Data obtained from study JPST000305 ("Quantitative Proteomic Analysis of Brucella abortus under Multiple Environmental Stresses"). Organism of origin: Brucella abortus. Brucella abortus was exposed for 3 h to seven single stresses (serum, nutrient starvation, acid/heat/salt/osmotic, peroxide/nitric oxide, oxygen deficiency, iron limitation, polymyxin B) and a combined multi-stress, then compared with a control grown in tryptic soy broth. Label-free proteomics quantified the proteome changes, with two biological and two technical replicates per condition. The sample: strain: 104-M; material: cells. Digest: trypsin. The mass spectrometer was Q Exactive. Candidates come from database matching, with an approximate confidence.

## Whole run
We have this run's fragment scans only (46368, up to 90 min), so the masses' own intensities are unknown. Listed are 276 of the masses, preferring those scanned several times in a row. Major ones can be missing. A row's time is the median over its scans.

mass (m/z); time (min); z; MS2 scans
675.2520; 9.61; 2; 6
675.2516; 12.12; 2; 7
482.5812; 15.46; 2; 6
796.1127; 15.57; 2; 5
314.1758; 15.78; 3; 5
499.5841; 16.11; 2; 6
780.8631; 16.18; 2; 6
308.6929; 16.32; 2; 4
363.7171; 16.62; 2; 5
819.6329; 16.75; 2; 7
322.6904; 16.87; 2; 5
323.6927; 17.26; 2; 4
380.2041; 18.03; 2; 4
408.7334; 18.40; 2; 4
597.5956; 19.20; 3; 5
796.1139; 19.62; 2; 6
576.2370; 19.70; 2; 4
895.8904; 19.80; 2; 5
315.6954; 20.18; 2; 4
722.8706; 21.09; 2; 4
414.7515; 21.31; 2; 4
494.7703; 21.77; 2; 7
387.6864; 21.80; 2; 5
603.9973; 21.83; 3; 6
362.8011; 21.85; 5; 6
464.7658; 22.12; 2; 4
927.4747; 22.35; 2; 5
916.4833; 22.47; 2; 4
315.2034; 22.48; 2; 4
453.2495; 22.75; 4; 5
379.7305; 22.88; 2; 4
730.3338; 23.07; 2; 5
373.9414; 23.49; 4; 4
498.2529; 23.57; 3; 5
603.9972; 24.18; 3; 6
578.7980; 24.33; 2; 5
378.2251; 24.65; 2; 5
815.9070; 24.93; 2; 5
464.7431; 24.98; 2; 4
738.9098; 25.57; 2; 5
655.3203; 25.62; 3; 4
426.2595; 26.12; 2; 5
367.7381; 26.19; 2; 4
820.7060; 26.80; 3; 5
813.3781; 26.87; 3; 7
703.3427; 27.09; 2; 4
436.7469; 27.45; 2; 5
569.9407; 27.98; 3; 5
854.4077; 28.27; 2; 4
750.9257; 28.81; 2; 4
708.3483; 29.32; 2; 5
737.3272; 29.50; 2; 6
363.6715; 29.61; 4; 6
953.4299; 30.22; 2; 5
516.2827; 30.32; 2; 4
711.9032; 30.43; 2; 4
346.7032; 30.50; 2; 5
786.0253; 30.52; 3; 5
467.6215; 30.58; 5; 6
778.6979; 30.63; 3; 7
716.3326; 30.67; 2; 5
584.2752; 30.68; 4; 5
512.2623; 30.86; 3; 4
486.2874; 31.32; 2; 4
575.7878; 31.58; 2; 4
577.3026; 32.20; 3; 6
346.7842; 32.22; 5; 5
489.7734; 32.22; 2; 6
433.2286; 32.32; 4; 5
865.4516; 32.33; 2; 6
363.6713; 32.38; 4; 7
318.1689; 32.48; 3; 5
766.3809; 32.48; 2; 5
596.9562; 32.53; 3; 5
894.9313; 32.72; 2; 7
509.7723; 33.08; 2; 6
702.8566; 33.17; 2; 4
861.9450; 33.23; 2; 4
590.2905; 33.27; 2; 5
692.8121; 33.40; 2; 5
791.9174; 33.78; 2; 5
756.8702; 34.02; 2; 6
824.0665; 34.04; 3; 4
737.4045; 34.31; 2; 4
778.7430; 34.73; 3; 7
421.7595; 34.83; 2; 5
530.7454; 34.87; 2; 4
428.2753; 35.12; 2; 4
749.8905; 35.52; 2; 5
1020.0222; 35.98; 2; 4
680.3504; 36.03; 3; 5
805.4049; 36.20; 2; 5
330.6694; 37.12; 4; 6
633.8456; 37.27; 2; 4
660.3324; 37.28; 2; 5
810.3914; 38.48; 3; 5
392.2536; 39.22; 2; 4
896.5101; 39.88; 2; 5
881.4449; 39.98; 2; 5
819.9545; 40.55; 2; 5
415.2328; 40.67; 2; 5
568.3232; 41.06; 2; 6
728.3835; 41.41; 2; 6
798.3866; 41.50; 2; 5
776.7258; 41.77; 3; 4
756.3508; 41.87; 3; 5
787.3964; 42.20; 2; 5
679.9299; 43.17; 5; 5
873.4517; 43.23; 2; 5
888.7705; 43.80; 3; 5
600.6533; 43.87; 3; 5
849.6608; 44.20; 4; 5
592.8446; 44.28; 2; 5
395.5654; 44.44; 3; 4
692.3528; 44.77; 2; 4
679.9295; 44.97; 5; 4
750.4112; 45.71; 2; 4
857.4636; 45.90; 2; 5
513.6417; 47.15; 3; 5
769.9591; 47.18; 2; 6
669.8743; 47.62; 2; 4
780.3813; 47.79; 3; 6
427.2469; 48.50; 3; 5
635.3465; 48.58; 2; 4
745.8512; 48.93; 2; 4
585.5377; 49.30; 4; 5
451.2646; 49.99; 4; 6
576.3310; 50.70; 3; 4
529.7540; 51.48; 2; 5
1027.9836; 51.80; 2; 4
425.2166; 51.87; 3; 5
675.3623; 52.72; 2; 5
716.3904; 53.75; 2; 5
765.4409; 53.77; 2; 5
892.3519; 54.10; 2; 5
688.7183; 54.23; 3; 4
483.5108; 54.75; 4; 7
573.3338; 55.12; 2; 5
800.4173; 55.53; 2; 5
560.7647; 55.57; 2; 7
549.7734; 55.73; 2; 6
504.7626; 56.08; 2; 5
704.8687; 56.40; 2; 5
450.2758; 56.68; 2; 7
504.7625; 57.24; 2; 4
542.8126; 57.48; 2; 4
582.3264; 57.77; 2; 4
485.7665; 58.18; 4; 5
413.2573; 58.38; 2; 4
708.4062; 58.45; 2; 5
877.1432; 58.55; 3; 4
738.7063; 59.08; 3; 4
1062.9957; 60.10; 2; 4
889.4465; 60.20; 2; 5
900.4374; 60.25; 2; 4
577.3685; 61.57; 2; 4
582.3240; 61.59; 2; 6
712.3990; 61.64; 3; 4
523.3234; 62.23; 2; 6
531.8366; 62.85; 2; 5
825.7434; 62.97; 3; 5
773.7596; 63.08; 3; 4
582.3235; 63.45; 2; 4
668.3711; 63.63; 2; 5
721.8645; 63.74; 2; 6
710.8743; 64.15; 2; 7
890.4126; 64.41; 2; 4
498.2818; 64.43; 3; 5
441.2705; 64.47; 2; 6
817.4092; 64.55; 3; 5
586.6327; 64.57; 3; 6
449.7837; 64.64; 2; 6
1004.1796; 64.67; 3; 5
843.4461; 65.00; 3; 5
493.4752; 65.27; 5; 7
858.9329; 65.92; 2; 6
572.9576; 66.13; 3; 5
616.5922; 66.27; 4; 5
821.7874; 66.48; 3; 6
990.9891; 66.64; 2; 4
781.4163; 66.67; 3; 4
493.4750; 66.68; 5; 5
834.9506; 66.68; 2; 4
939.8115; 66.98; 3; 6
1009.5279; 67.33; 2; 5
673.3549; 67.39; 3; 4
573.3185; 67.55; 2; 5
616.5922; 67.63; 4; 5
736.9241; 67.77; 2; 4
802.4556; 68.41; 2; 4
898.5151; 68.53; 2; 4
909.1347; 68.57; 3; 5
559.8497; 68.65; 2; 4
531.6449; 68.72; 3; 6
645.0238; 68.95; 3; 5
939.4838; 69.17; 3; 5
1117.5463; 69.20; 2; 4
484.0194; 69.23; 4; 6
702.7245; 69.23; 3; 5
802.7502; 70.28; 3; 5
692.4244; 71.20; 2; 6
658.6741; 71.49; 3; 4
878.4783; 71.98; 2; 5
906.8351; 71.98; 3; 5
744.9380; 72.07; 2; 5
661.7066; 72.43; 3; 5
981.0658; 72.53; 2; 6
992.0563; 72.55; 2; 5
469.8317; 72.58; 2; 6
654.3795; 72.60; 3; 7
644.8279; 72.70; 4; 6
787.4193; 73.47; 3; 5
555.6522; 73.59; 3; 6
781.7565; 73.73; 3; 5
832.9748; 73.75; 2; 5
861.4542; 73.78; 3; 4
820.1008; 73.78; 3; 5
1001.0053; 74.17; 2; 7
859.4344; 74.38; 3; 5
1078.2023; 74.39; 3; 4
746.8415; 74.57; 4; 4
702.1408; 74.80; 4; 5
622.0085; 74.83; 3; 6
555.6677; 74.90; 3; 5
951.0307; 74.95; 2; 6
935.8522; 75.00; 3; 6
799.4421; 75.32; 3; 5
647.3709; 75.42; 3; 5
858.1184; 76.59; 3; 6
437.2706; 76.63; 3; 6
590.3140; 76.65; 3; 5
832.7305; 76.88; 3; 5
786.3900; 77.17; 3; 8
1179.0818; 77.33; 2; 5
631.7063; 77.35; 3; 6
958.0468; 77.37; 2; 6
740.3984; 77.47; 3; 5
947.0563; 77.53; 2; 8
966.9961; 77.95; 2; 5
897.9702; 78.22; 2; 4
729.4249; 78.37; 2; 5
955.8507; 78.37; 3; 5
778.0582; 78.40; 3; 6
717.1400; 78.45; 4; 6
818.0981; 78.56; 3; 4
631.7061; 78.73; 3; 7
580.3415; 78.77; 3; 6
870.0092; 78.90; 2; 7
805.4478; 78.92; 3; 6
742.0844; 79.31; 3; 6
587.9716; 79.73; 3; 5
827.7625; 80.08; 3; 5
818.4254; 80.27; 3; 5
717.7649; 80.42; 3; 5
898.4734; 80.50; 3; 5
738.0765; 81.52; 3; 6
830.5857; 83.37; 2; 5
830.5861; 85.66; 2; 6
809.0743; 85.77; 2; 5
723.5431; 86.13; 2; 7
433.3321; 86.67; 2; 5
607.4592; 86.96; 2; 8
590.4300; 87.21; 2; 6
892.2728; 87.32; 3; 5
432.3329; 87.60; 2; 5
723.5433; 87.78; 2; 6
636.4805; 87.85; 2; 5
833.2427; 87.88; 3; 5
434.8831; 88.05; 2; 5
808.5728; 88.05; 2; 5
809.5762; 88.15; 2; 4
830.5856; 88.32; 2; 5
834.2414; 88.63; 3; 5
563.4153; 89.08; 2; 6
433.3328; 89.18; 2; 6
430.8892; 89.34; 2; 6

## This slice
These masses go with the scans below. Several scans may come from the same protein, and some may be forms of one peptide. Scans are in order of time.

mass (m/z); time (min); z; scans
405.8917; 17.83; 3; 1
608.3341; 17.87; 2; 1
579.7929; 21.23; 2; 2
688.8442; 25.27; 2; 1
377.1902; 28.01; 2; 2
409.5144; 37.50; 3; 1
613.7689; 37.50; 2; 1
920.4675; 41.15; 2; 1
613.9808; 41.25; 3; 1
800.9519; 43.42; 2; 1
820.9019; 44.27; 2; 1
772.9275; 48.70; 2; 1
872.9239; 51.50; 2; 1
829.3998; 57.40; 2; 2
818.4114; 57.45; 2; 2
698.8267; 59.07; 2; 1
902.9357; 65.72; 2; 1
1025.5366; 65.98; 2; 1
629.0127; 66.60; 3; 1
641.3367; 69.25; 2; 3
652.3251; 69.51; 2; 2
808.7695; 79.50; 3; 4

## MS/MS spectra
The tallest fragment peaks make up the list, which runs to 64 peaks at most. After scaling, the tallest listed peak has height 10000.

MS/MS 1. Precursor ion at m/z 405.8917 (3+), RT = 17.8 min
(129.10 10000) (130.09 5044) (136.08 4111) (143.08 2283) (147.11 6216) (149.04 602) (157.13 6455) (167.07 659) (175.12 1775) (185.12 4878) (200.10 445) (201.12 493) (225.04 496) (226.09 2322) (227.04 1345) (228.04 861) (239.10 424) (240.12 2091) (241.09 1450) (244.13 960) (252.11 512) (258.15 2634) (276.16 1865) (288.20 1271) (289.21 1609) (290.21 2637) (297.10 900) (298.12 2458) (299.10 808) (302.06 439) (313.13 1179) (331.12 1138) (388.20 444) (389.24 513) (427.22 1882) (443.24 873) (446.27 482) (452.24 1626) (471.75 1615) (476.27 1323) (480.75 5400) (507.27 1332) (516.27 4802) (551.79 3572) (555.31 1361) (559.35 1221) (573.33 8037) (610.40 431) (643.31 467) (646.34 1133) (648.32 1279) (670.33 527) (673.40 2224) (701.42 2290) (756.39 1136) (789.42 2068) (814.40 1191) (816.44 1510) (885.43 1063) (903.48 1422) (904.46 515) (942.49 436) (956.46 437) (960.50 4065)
Matched peaks: y1+ at 147.11, y2+ at 276.16, y3+ at 389.24, y4+ at 476.27, y5+ at 573.33, y6+ at 701.42, y7+ at 816.44, y8+ at 903.48, y8++ at 452.24, y9+ at 960.50, y9++ at 480.75, y10++ at 516.27, y11++ at 551.79, y1-NH3+ at 130.09, y2-H2O+ at 258.15, y5-H2O+ at 555.31, y8-H2O++ at 443.24, y9-H2O+ at 942.49, y9-H2O++ at 471.75, y10-H2O++ at 507.27, a2+ at 157.13, internal-AA at 143.08, internal-AAG at 200.10, internal-SL at 201.12, internal-DK at 244.13, internal-AGSD at 331.12, internal-PSLE at 427.22
Proposed peptides:
#1 IAAGSDKPSLEK (very high, 99%)
From: Pyruvate, phosphate dikinase (ppdK, Q57EM2)

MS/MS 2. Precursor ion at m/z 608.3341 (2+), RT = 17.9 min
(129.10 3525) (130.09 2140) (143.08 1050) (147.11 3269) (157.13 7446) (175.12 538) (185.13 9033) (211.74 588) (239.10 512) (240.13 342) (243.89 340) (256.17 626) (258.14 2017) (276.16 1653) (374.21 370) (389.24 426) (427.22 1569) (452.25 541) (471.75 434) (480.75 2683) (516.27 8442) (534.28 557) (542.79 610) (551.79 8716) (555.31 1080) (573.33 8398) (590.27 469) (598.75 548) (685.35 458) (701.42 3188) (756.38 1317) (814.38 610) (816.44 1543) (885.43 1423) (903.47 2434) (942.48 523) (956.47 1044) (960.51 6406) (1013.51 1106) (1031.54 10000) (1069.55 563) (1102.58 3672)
The same neutral mass as scan 1, in a different charge state and at about the same time. Recurring here: scan 1's y5+, y6+, y7+, y8++, y9+, y9++, y10++ and y11++.
Matched peaks: y1+ at 147.11, y2+ at 276.16, y3+ at 389.24, y5+ at 573.33, y6+ at 701.42, y7+ at 816.44, y8++ at 452.25, y9+ at 960.51, y9++ at 480.75, y10+ at 1031.54, y10++ at 516.27, y11+ at 1102.58, y11++ at 551.79, b2+ at 185.13, b3+ at 256.17, b11+ at 1069.55, y1-H2O+ at 129.10, y1-NH3+ at 130.09, y2-H2O+ at 258.14, y5-H2O+ at 555.31, y9-H2O+ at 942.48, y9-H2O++ at 471.75, y11-H2O++ at 542.79, a2+ at 157.13, internal-AA at 143.08, internal-PSLE at 427.22
Proposed peptides:
#1 IAAGSDKPSLEK (very high, 99%)
From: Pyruvate, phosphate dikinase (ppdK, Q57EM2)

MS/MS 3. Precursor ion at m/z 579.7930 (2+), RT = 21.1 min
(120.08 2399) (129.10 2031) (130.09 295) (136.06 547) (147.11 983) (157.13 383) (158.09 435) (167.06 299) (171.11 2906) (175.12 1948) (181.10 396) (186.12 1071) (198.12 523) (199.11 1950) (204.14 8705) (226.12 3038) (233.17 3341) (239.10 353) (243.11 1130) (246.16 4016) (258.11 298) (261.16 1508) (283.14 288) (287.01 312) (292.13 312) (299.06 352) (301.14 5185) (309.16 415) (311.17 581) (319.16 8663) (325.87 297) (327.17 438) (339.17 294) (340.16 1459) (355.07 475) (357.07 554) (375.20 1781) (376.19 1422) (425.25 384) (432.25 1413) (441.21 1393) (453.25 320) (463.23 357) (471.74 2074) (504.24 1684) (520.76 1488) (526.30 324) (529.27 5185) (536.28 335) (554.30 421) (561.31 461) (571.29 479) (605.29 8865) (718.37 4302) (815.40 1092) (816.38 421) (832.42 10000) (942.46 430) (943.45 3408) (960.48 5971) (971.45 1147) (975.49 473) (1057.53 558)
Matched peaks: y1+ at 175.12, y2+ at 246.16, y3+ at 375.20, y4+ at 504.24, y5+ at 605.29, y6+ at 718.37, y7+ at 832.42, y8+ at 960.48, y9+ at 1057.53, y9++ at 529.27, b2+ at 199.11, b3+ at 327.17, b4+ at 441.21, b5+ at 554.30, y1-NH3+ at 158.09, y7-NH3+ at 815.40, y8-H2O+ at 942.46, y8-NH3+ at 943.45, y8-H2O++ at 471.74, y9-NH3++ at 520.76, b2-H2O+ at 181.10, b3-H2O+ at 309.16, a2+ at 171.11, parent-NH3++ at 571.29, internal-PQ-CO at 198.12, internal-PQ at 226.12, internal-QN at 243.11, internal-PQN at 340.16, internal-PQNI at 453.25
Proposed peptides:
#1 TPQNITEEAR (very high, 99%)
From: Pyruvate, phosphate dikinase (ppdK, Q57EM2)

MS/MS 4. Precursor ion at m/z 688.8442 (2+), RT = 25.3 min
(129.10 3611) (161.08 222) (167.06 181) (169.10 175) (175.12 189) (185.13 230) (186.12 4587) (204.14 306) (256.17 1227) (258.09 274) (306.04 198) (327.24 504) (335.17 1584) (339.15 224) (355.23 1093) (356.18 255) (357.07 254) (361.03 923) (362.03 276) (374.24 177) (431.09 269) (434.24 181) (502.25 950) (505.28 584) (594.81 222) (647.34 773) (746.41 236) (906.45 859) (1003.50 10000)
Matched peaks: y1+ at 175.12, y7+ at 647.34, y8+ at 746.41, y9+ at 906.45, y10+ at 1003.50, y10++ at 502.25, y12++ at 594.81, b4-H2O+ at 356.18, a2+ at 161.08, internal-GK at 186.12, internal-PC[Carbamidomethyl] at 258.09
Proposed peptides:
#1 GMGKPC[Carbamidomethyl]VSGAGSLR (high, 90%)
From: Pyruvate, phosphate dikinase (ppdK, Q57EM2)

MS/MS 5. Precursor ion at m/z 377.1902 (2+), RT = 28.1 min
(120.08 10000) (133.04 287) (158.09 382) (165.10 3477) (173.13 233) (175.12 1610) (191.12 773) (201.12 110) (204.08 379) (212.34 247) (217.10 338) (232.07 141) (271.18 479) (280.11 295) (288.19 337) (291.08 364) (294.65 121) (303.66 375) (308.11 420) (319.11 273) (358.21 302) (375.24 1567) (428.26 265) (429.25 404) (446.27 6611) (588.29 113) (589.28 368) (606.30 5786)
Matched peaks: no assignments
Proposed peptides: not identified

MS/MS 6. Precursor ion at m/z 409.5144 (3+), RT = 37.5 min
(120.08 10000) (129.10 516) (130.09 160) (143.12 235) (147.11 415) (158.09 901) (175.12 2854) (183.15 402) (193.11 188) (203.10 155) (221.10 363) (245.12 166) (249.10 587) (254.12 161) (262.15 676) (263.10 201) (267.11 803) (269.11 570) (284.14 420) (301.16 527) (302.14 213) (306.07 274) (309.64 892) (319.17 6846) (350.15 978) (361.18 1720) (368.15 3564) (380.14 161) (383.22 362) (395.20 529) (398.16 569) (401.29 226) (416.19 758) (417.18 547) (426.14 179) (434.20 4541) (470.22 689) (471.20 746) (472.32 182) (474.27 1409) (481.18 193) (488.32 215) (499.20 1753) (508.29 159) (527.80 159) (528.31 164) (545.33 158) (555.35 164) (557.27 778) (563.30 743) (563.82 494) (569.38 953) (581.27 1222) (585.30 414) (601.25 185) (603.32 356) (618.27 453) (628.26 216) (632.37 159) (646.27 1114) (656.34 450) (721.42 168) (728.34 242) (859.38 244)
Matched peaks: y1+ at 175.12, y2+ at 262.15, y3+ at 319.17, y4+ at 434.20, y5+ at 581.27, y6+ at 728.34, y7+ at 859.38, b3+ at 368.15, b4+ at 499.20, b5+ at 646.27, y1-NH3+ at 158.09, y2-NH3+ at 245.12, y3-H2O+ at 301.16, y3-NH3+ at 302.14, y4-H2O+ at 416.19, y4-NH3+ at 417.18, b3-H2O+ at 350.15, b4-H2O+ at 481.18, b5-H2O+ at 628.26, a2+ at 203.10, a4+ at 471.20, a5+ at 618.27, internal-EH-H2O at 249.10, internal-FD at 263.10, internal-EH at 267.11, internal-HM at 269.11, imm(F) at 120.08
Proposed peptides:
#1 TEHMFFDGSR (very high, 99%)
From: Pyruvate, phosphate dikinase (ppdK, Q57EM2)
Another precursor seems to contribute: HSLGLSSDVAIK [z=3] - y1+ at 147.11, b4+ at 395.20, b5+ at 508.29, y5+ at 545.33, y6+ at 632.37

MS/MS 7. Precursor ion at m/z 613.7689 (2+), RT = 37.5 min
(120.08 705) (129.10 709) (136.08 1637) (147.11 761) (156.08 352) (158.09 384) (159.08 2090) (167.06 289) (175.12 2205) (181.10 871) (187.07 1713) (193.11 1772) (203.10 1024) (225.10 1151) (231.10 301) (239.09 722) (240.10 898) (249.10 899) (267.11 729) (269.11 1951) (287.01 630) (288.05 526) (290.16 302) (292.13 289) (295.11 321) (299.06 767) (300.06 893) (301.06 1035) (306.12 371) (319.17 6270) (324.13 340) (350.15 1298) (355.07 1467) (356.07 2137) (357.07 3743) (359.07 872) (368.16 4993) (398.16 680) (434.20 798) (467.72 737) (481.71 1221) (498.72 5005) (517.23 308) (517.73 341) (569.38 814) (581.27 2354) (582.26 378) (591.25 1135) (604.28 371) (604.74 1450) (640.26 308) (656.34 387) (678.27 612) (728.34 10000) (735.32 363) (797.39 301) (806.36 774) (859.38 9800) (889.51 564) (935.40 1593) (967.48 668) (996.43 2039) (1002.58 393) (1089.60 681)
The same neutral mass as scan 6, in a different charge state and at about the same time. Shared peaks include that scan's b3+, y1+, y3+, y4+, y5+, y6+ and y7+.
Matched peaks: y1+ at 175.12, y3+ at 319.17, y4+ at 434.20, y5+ at 581.27, y6+ at 728.34, y7+ at 859.38, y8+ at 996.43, y8++ at 498.72, b2+ at 231.10, b3+ at 368.16, y1-NH3+ at 158.09, b3-H2O+ at 350.15, a2+ at 203.10, internal-EH-H2O at 249.10, internal-EH at 267.11, internal-HM at 269.11, imm(F) at 120.08
Proposed peptides:
#1 TEHMFFDGSR (very high, 99%)
From: Pyruvate, phosphate dikinase (ppdK, Q57EM2)
Another precursor seems to contribute: HSLGLSSDVAIK [z=2] - y1+ at 147.11, b2+ at 225.10, b8+ at 797.39, y9+ at 889.51, b10+ at 967.48, y10+ at 1002.58

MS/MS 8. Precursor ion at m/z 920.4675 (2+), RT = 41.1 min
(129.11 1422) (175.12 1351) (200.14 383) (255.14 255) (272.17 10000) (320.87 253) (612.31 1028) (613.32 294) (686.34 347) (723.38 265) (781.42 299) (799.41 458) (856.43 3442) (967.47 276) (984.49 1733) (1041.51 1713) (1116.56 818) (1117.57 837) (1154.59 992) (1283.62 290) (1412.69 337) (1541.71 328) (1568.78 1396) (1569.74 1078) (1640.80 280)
Matched peaks: y1+ at 175.12, y2+ at 272.17, y5+ at 612.31, y9+ at 1041.51, y10+ at 1154.59, y11+ at 1283.62, y12+ at 1412.69, y13+ at 1541.71, y14+ at 1640.80, b2+ at 200.14, b6+ at 686.34, b7+ at 799.41, b8+ at 856.43, b9+ at 984.49, b14+ at 1568.78, y2-NH3+ at 255.14, b7-H2O+ at 781.42, b9-NH3+ at 967.47
Proposed peptides:
#1 AKVEEELGQPFPQDPR (very high, 99%)
From: Pyruvate, phosphate dikinase (ppdK, Q57EM2)

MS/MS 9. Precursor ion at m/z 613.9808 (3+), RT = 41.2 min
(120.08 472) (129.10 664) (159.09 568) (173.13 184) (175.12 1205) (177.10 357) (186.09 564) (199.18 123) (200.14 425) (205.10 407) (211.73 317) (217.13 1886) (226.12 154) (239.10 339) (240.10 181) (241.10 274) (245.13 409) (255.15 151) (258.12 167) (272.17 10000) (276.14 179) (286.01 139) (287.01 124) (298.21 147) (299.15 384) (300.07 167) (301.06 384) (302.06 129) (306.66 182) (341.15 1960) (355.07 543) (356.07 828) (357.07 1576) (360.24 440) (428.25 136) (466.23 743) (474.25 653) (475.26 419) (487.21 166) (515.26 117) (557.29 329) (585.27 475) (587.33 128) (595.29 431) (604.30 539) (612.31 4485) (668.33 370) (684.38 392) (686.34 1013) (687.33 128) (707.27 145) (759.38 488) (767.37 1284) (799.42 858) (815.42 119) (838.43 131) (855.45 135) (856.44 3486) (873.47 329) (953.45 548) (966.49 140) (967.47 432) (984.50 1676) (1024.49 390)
Same neutral mass as scan 8, in a different charge state and at about the same time. The peaks in common include that scan's b2+, b6+, b7+, b8+, b9+, y1+, y2+ and y5+.
Matched peaks: y1+ at 175.12, y2+ at 272.17, y4+ at 515.26, y5+ at 612.31, y5++ at 306.66, y6+ at 759.38, b2+ at 200.14, b4+ at 428.25, b5+ at 557.29, b6+ at 686.34, b7+ at 799.42, b8+ at 856.44, b9+ at 984.50, y2-NH3+ at 255.15, y5-NH3+ at 595.29, y9-NH3+ at 1024.49, b6-H2O+ at 668.33, b8-H2O+ at 838.43, b9-H2O+ at 966.49, b9-NH3+ at 967.47, internal-GQ at 186.09, internal-PF-CO at 217.13, internal-QP at 226.12, internal-PF at 245.13, internal-PQD at 341.15, internal-VEEE at 487.21, internal-PFPQD at 585.27, imm(F) at 120.08
Proposed peptides:
#1 AKVEEELGQPFPQDPR (very high, 99%)
From: Pyruvate, phosphate dikinase (ppdK, Q57EM2)

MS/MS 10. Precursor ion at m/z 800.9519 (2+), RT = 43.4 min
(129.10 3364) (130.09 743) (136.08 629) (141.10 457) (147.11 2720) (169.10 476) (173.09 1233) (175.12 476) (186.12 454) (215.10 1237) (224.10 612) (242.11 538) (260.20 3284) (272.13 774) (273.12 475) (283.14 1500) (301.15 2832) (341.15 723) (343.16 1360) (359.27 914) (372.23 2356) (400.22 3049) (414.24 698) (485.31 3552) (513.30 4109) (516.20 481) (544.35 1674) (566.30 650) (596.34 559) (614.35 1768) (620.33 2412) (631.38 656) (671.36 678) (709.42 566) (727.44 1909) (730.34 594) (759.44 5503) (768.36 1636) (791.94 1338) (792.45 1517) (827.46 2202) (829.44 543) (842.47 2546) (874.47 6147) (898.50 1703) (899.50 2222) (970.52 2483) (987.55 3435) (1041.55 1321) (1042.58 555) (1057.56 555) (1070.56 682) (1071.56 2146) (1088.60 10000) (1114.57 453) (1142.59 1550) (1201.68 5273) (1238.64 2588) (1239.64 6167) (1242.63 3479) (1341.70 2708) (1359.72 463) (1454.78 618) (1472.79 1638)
Matched peaks: y1+ at 147.11, y2+ at 260.20, y3+ at 359.27, y5+ at 544.35, y6+ at 631.38, y8+ at 759.44, y9+ at 874.47, y10+ at 987.55, y11+ at 1088.60, y12+ at 1201.68, y15+ at 1472.79, b2+ at 186.12, b3+ at 301.15, b4+ at 400.22, b5+ at 513.30, b6+ at 614.35, b7+ at 727.44, b8+ at 842.47, b9+ at 899.50, b10+ at 970.52, b11+ at 1057.56, b12+ at 1114.57, b13+ at 1242.63, b14+ at 1341.70, b14++ at 671.36, b15+ at 1454.78, y1-H2O+ at 129.10, y1-NH3+ at 130.09, y11-NH3+ at 1071.56, b2-NH3+ at 169.10, b3-H2O+ at 283.14, b6-H2O+ at 596.34, b7-H2O+ at 709.42, a4+ at 372.23, a5+ at 485.31, parent-H2O++ at 791.94, parent-NH3++ at 792.45, internal-DV at 215.10, internal-GDV at 272.13, internal-SGQ at 273.12
Proposed peptides:
#1 KGDVITIDGASGQVLK (very high, 99%)
From: Pyruvate, phosphate dikinase (ppdK, Q57EM2)

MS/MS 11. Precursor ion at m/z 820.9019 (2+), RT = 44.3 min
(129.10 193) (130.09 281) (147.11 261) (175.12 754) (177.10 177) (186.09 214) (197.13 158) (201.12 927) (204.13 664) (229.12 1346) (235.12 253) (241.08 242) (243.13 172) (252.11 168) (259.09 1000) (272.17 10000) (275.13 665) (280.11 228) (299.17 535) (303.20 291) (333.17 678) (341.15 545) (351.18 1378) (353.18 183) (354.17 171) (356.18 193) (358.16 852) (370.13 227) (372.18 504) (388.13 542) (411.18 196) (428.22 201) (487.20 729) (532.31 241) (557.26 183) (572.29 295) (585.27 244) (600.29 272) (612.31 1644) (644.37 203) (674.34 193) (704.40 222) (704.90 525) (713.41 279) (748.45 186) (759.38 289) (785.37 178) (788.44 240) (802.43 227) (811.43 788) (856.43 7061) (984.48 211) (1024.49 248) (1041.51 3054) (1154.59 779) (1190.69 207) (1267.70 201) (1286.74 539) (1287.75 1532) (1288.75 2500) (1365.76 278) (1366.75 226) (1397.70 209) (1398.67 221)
Compared with scan 8, this peptide measures about 199.13 Da lighter. Shared peaks include scan 8's y1+, y2+, y5+, y9+ and y10+. Moved by the same mass: scan 8's b6+ to 487.20 (b4+ here), b7+ to 600.29 (b5+ here), b9+ to 785.37 (b7+ here).
Matched peaks: y1+ at 175.12, y2+ at 272.17, y5+ at 612.31, y6+ at 759.38, y7+ at 856.43, y9+ at 1041.51, y10+ at 1154.59, b2+ at 229.12, b3+ at 358.16, b4+ at 487.20, b5+ at 600.29, b7+ at 785.37, y9-NH3+ at 1024.49, a2+ at 201.12, a5+ at 572.29, internal-GQ at 186.09, internal-EE-H2O at 241.08, internal-EL at 243.13, internal-EE at 259.09, internal-LGQ at 299.17, internal-PQD at 341.15, internal-EEL-H2O at 354.17, internal-EEL at 372.18, internal-PFPQD at 585.27
Proposed peptides:
#1 VEEELGQPFPQDPR (very high, 99%)
From: Pyruvate, phosphate dikinase (ppdK, Q57EM2)

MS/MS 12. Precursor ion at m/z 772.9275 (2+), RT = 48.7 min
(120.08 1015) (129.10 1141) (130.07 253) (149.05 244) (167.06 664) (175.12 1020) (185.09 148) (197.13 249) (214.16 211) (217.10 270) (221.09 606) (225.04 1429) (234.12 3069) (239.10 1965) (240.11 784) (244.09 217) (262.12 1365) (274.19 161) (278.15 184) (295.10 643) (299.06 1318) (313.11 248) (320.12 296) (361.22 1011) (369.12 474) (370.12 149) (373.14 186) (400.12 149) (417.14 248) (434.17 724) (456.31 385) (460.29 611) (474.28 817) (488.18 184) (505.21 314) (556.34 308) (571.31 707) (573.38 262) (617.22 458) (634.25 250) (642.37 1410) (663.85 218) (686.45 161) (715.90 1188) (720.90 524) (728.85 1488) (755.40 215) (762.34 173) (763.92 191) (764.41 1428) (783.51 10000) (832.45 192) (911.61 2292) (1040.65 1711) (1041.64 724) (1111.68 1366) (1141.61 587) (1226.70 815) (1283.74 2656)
Matched peaks: y1+ at 175.12, y2+ at 274.19, y3+ at 361.22, y4+ at 460.29, y5+ at 573.38, y6+ at 686.45, y7+ at 783.51, y8+ at 911.61, y8++ at 456.31, y9+ at 1040.65, y10+ at 1111.68, y10++ at 556.34, y11+ at 1226.70, y12+ at 1283.74, y12++ at 642.37, y13++ at 715.90, b2+ at 262.12, b4+ at 434.17, b5+ at 505.21, b6+ at 634.25, b7+ at 762.34, b4-NH3+ at 417.14, b5-NH3+ at 488.18, b6-NH3+ at 617.22, a2+ at 234.12, parent-H2O++ at 763.92, parent-NH3++ at 764.41, internal-GDA at 244.09, internal-FGD at 320.12, internal-GDAE at 373.14, imm(F) at 120.08
Proposed peptides:
#1 NFGDAEKPLLVSVR (very high, 99%)
From: Pyruvate, phosphate dikinase (ppdK, Q57EM2)

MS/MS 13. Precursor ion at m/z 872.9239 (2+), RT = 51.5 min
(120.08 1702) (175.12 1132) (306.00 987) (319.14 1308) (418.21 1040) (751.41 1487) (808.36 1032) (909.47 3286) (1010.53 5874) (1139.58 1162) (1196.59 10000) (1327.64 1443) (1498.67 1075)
Matched peaks: y1+ at 175.12, y7+ at 751.41, y9+ at 909.47, y10+ at 1010.53, y11+ at 1139.58, y12+ at 1196.59, y13+ at 1327.64, y15+ at 1498.67, b4+ at 418.21, internal-FGN at 319.14, imm(F) at 120.08
Proposed peptides:
#1 VFGNMGETSATGVAFTR (very high, 99%)
From: Pyruvate, phosphate dikinase (ppdK, Q57EM2)

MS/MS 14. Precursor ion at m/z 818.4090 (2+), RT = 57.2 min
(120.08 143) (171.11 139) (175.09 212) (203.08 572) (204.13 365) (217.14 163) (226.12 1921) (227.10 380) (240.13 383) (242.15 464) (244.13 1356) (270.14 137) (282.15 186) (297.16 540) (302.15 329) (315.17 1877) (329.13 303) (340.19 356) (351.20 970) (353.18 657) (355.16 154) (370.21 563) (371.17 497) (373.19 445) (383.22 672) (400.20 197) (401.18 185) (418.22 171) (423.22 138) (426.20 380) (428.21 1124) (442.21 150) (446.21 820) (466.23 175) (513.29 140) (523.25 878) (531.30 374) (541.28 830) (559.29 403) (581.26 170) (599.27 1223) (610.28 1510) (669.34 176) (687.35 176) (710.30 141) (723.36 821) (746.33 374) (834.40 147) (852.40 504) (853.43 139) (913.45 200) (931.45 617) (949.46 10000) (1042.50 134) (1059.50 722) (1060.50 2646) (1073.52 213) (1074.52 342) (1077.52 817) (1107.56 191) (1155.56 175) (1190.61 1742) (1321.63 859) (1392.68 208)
Matched peaks: y2+ at 204.13, y3+ at 351.20, y4+ at 466.23, y5+ at 523.25, y6+ at 610.28, y7+ at 723.36, y8+ at 852.40, y9+ at 949.46, y10+ at 1077.52, y11+ at 1190.61, y12+ at 1321.63, y13+ at 1392.68, b3+ at 244.13, b4+ at 315.17, b5+ at 446.21, b6+ at 559.29, b7+ at 687.35, b9+ at 913.45, y8-H2O+ at 834.40, y9-H2O+ at 931.45, y10-H2O+ at 1059.50, y10-NH3+ at 1060.50, b3-H2O+ at 226.12, b4-H2O+ at 297.16, b6-H2O+ at 541.28, b7-H2O+ at 669.34, a6+ at 531.30, internal-VA at 171.11, internal-AM-CO at 175.09, internal-AM at 203.08, internal-PE at 227.10, internal-LQ at 242.15, internal-VAM at 302.15, internal-PEL at 340.19, internal-MLQ at 373.19, internal-PELSGD at 599.27, imm(F) at 120.08
Proposed peptides:
#1 GSVAMLQPELSGDFGK (very high, 99%)
From: Pyruvate, phosphate dikinase (ppdK, Q57EM2)

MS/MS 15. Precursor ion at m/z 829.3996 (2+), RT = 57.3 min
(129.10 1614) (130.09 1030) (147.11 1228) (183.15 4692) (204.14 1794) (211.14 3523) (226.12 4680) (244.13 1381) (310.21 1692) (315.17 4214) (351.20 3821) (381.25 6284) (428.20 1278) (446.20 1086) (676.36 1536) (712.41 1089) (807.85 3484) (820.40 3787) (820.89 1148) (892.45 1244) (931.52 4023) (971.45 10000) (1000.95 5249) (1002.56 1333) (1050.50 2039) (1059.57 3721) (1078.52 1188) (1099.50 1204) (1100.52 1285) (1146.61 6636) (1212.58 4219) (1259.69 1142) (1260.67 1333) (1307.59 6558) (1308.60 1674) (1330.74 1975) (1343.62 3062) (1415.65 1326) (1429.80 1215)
Against scan 14, the neutral mass is about 21.98 Da heavier. Recurring here: that scan's b3+, b4+, b5+, y2+ and y3+. Shifted by that mass: that scan's y9+ to 971.45, y10+ to 1099.50, y11+ to 1212.58, y12+ to 1343.62.
Matched peaks: y1+ at 147.11, y2+ at 204.14, y3+ at 351.20, y9+ at 971.45, y10+ at 1099.50, y11+ at 1212.58, y12+ at 1343.62, b3+ at 244.13, b4+ at 315.17, b5+ at 446.20, b13+ at 1307.59, y1-H2O+ at 129.10, y1-NH3+ at 130.09, b3-H2O+ at 226.12, b5-H2O+ at 428.20, parent-H2O++ at 820.40, parent-NH3++ at 820.89, y10+ 13C at 1100.52
Proposed peptides:
#1 GSVAMLQPELSGDFGK and a sodium ion in place of a proton (+21.982 Da), position not fixed by the fragments (high, 90%)
From: Pyruvate, phosphate dikinase (ppdK, Q57EM2)

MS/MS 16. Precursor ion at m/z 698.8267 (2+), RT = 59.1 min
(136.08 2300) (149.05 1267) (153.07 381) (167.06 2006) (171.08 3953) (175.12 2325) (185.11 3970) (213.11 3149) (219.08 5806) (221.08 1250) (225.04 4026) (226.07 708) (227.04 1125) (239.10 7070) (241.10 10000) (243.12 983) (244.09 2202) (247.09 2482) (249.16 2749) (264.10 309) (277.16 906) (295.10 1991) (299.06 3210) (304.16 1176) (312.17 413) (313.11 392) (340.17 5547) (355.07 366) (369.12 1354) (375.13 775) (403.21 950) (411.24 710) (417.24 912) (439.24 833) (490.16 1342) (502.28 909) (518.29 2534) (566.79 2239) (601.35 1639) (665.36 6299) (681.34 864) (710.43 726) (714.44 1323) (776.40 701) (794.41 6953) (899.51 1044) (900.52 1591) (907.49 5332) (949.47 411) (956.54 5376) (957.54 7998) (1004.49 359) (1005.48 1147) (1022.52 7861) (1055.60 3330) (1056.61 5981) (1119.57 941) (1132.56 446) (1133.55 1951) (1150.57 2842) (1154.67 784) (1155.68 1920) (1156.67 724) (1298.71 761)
Matched peaks: y1+ at 175.12, y2+ at 304.16, y3+ at 417.24, y4+ at 518.29, y5+ at 665.36, y6+ at 794.41, y7+ at 907.49, y8+ at 1022.52, y9+ at 1150.57, b3+ at 375.13, b4+ at 490.16, y6-H2O+ at 776.40, y8-H2O+ at 1004.49, y8-NH3+ at 1005.48, y9-H2O+ at 1132.56, y9-NH3+ at 1133.55, y9-H2O++ at 566.79, a2+ at 219.08
Proposed peptides:
#1 DMQDLEFTIER (very high, 99%)
From: Pyruvate, phosphate dikinase (ppdK, Q57EM2)

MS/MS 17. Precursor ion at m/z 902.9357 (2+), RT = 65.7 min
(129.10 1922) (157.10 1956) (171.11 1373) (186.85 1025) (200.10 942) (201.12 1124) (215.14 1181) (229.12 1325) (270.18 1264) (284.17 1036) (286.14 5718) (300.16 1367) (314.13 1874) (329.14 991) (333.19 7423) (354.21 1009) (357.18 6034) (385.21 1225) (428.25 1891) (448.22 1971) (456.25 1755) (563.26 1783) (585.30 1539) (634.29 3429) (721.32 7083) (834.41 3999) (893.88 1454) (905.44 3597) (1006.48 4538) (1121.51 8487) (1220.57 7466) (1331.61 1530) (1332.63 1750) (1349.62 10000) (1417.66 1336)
Matched peaks: y2+ at 333.19, y3+ at 448.22, y4+ at 563.26, y5+ at 634.29, y6+ at 721.32, y7+ at 834.41, y8+ at 905.44, y9+ at 1006.48, y10+ at 1121.51, y11+ at 1220.57, y12+ at 1349.62, b3+ at 300.16, b4+ at 357.18, b5+ at 456.25, b6+ at 585.30, y1-H2O+ at 129.10, y12-H2O+ at 1331.61, a5+ at 428.25, internal-GV at 157.10, internal-LG at 171.11, internal-LS at 201.12, internal-DL at 229.12, internal-LGV at 270.18, internal-DLG at 286.14, internal-DLGV at 385.21, y12-H2O+ 13C at 1332.63
Proposed peptides:
#1 ADLGVEVDTALSADDWK (very high, 99%)
From: Pyruvate, phosphate dikinase (ppdK, Q57EM2)

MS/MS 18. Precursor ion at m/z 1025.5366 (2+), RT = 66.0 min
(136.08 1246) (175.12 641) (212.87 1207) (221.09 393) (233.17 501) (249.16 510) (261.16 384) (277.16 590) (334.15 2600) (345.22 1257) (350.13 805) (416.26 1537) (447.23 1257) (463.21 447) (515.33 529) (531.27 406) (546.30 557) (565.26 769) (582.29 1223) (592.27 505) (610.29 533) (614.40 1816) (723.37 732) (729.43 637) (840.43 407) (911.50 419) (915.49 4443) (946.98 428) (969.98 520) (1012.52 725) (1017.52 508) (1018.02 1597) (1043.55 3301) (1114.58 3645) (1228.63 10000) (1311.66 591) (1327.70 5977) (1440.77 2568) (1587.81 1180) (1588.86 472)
Matched peaks: y1+ at 175.12, y3+ at 345.22, y4+ at 416.26, y5+ at 515.33, y6+ at 614.40, y7+ at 729.43, y9+ at 915.49, y10+ at 1043.55, y11+ at 1114.58, y12+ at 1228.63, y13+ at 1327.70, y14+ at 1440.77, b2+ at 277.16, b4+ at 463.21, b5+ at 610.29, b6+ at 723.37, b5-H2O+ at 592.27, a2+ at 249.16, a5+ at 582.29, internal-YG at 221.09, internal-FL-CO at 233.17, internal-FL at 261.16, internal-YGE at 350.13, internal-GEFL at 447.23, imm(Y) at 136.08
Proposed peptides:
#1 LYGEFLVNAQGEDVVAGIR (very high, 99%)
From: Pyruvate, phosphate dikinase (ppdK, Q57EM2)

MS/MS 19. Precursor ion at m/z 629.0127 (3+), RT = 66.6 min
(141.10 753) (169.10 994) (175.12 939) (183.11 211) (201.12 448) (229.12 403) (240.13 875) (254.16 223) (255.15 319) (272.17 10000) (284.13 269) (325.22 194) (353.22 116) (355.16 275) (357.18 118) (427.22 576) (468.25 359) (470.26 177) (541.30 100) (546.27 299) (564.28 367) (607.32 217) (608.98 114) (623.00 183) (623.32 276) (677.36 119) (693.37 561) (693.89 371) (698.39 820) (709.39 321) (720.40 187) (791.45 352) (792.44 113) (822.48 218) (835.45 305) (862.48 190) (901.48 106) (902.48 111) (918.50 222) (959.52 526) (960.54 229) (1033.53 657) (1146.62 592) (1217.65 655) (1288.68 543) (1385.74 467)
Matched peaks: y1+ at 175.12, y2+ at 272.17, y6+ at 698.39, y7+ at 835.45, y12++ at 709.39, b2+ at 229.12, b5+ at 468.25, b13+ at 1385.74, b13++ at 693.37, y2-H2O+ at 254.16, y2-NH3+ at 255.15, a2+ at 201.12, internal-PA-CO at 141.10, internal-PA at 169.10, internal-PAA at 240.13, internal-DPA at 284.13, internal-PAAL at 353.22, internal-DPAA at 355.16, internal-LDQ at 357.18, internal-PTID at 427.22, internal-LDQL at 470.26
Proposed peptides:
#1 IDPAALDQLLHPTIDPR (high, 90%)
From: Pyruvate, phosphate dikinase (ppdK, Q57EM2)

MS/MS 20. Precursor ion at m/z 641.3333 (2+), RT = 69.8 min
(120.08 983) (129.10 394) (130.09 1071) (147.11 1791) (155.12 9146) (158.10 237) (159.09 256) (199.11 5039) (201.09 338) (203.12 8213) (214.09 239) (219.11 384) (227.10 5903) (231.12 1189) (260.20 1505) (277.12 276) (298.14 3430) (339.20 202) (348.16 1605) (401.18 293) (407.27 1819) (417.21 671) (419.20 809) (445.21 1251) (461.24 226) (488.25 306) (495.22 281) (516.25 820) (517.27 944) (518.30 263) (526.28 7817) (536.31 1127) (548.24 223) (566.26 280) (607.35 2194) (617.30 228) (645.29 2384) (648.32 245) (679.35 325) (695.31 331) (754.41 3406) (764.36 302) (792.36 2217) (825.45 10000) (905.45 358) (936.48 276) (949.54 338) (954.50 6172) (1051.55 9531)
Matched peaks: y1+ at 147.11, y2+ at 260.20, y3+ at 407.27, y4+ at 536.31, y5+ at 607.35, y6+ at 754.41, y7+ at 825.45, y8+ at 954.50, y9+ at 1051.55, y9++ at 526.28, b2+ at 231.12, y1-H2O+ at 129.10, y1-NH3+ at 130.09, y4-H2O+ at 518.30, y8-H2O+ at 936.48, y9-H2O++ at 517.27, a2+ at 203.12, internal-PE-CO at 199.11, internal-EA at 201.09, internal-AF at 219.11, internal-PE at 227.10, internal-EF at 277.12, internal-PEA at 298.14, internal-EAF at 348.16, internal-EAFA at 419.20, internal-PEAF at 445.21, internal-AEFL at 461.24, internal-FAEF at 495.22, internal-PEAFA at 516.25, internal-PEAFAE at 645.29, imm(F) at 120.08
Proposed peptides:
#1 VMPEAFAEFLK (very high, 99%)
From: Pyruvate, phosphate dikinase (ppdK, Q57EM2)

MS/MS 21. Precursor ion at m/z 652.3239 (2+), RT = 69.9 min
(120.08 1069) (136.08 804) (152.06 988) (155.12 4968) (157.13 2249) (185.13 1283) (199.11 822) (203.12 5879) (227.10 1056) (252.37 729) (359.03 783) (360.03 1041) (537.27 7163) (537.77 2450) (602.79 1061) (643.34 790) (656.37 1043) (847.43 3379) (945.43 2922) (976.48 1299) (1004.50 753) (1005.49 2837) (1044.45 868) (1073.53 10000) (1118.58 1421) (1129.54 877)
Against scan 20, this peptide measures about 21.98 Da heavier. Moved by the same mass, divided by the ion's charge: that scan's y7+ to 847.43, y8+ to 976.48, y9+ to 1073.53, y9++ to 537.27.
Matched peaks: y7+ at 847.43, y8+ at 976.48, y9+ at 1073.53, y9++ at 537.27, y10++ at 602.79, b9+ at 1044.45, a2+ at 203.12, internal-PE-CO at 199.11, internal-PE at 227.10, imm(F) at 120.08
Proposed peptides:
#1 VMPEAFAEFLK + a sodium ion in place of a proton (+21.982 Da) (site open) (high, 90%)
From: Pyruvate, phosphate dikinase (ppdK, Q57EM2)

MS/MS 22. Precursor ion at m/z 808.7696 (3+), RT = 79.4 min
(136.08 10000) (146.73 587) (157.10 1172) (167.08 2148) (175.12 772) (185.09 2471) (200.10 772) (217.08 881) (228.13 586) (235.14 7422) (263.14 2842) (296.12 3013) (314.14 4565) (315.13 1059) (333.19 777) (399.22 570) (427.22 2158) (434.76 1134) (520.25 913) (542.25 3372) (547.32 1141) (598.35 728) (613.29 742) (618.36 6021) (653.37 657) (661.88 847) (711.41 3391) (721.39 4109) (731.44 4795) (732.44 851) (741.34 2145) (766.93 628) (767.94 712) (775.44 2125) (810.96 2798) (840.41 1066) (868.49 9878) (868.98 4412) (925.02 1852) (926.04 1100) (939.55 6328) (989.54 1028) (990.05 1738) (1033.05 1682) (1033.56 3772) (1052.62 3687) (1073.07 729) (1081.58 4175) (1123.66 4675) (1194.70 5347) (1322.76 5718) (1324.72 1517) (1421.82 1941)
Matched peaks: y1+ at 175.12, y3+ at 333.19, y5+ at 547.32, y6+ at 618.36, y7+ at 731.44, y8+ at 868.49, y8++ at 434.76, y9+ at 939.55, y10+ at 1052.62, y11+ at 1123.66, y12+ at 1194.70, y13+ at 1322.76, y13++ at 661.88, y14+ at 1421.82, y14++ at 711.41, y15++ at 775.44, y16++ at 810.96, y18++ at 925.02, y19++ at 989.54, y20++ at 1033.05, y21++ at 1081.58, y21+++ at 721.39, b2+ at 263.14, y13-NH3++ at 653.37, y15-NH3++ at 766.93, y21-NH3++ at 1073.07, a2+ at 235.14, internal-PS-CO at 157.10, internal-PS-H2O at 167.08, internal-PS at 185.09, internal-AQ at 200.10, internal-SE at 217.08, internal-QV at 228.13, internal-PSE-H2O at 296.12, internal-PSE at 314.14, internal-PSEL at 427.22, internal-PSELD at 542.25, internal-PSELDA at 613.29, imm(Y) at 136.08, y19++ 13C at 990.05, y20++ 13C at 1033.56
Proposed peptides:
#1 VYPSELDAQVQAALAHIATLTGR (very high, 99%)
From: Pyruvate, phosphate dikinase (ppdK, Q57EM2)

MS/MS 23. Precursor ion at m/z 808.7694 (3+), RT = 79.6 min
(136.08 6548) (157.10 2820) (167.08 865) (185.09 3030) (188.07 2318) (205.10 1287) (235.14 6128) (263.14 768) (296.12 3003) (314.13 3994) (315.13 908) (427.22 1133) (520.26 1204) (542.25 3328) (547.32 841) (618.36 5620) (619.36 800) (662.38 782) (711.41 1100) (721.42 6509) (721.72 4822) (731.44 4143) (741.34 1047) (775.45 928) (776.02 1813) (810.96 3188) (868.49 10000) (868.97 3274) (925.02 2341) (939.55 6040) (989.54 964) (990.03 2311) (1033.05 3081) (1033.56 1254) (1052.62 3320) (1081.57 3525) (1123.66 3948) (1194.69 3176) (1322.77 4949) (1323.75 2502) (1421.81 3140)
The same precursor as scan 22 and at about the same time. The peaks in common include scan 22's y14+, y14++, y15++, y16++, y18++, y19++, y20++ and y21++.
Matched peaks: y5+ at 547.32, y6+ at 618.36, y7+ at 731.44, y8+ at 868.49, y9+ at 939.55, y10+ at 1052.62, y11+ at 1123.66, y12+ at 1194.69, y13+ at 1322.77, y14+ at 1421.81, y14++ at 711.41, y15++ at 775.45, y16++ at 810.96, y18++ at 925.02, y19++ at 989.54, y20++ at 1033.05, y21++ at 1081.57, b2+ at 263.14, b19++ at 990.03, a2+ at 235.14, internal-PS-CO at 157.10, internal-PS-H2O at 167.08, internal-PS at 185.09, internal-PSE-H2O at 296.12, internal-PSE at 314.13, imm(Y) at 136.08
Proposed peptides:
#1 VYPSELDAQVQAALAHIATLTGR (very high, 99%)
From: Pyruvate, phosphate dikinase (ppdK, Q57EM2)

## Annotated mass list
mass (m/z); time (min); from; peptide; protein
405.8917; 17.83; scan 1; IAAGSDKPSLEK; ppdK
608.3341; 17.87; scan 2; IAAGSDKPSLEK; ppdK
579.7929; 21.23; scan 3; TPQNITEEAR; ppdK
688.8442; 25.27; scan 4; GMGKPC[Carbamidomethyl]VSGAGSLR; ppdK
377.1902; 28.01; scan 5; unknown; -
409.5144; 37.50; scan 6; TEHMFFDGSR; ppdK
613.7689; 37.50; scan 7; TEHMFFDGSR; ppdK
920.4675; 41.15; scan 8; AKVEEELGQPFPQDPR; ppdK
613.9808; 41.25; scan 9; AKVEEELGQPFPQDPR; ppdK
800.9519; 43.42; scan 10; KGDVITIDGASGQVLK; ppdK
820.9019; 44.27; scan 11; VEEELGQPFPQDPR; ppdK
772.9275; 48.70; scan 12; NFGDAEKPLLVSVR; ppdK
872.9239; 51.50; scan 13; VFGNMGETSATGVAFTR; ppdK
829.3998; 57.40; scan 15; GSVAMLQPELSGDFGK, carrying a sodium ion in place of a proton (+21.982 Da) at an undetermined site; ppdK
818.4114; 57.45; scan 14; GSVAMLQPELSGDFGK; ppdK
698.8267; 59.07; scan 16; DMQDLEFTIER; ppdK
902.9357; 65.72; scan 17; ADLGVEVDTALSADDWK; ppdK
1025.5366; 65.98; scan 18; LYGEFLVNAQGEDVVAGIR; ppdK
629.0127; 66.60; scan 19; IDPAALDQLLHPTIDPR; ppdK
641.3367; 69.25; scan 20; VMPEAFAEFLK; ppdK
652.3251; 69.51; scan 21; VMPEAFAEFLK with a sodium ion in place of a proton (+21.982 Da); the site is not settled; ppdK
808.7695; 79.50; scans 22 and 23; VYPSELDAQVQAALAHIATLTGR; ppdK

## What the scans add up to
- Scans 1, 2, 3, 4, 6, 7, 8, 9, 10, 11, 12, 13, 14, 15, 16, 17, 18, 19, 20, 21, 22 and 23: 16 peptides of Pyruvate, phosphate dikinase (ppdK, Q57EM2). These scans cover residues 60-96, 165-181, 189-204, 246-262, 271-322, 333-343, 383-399, 475-488, 505-536 and 575-584 of its 887 residues.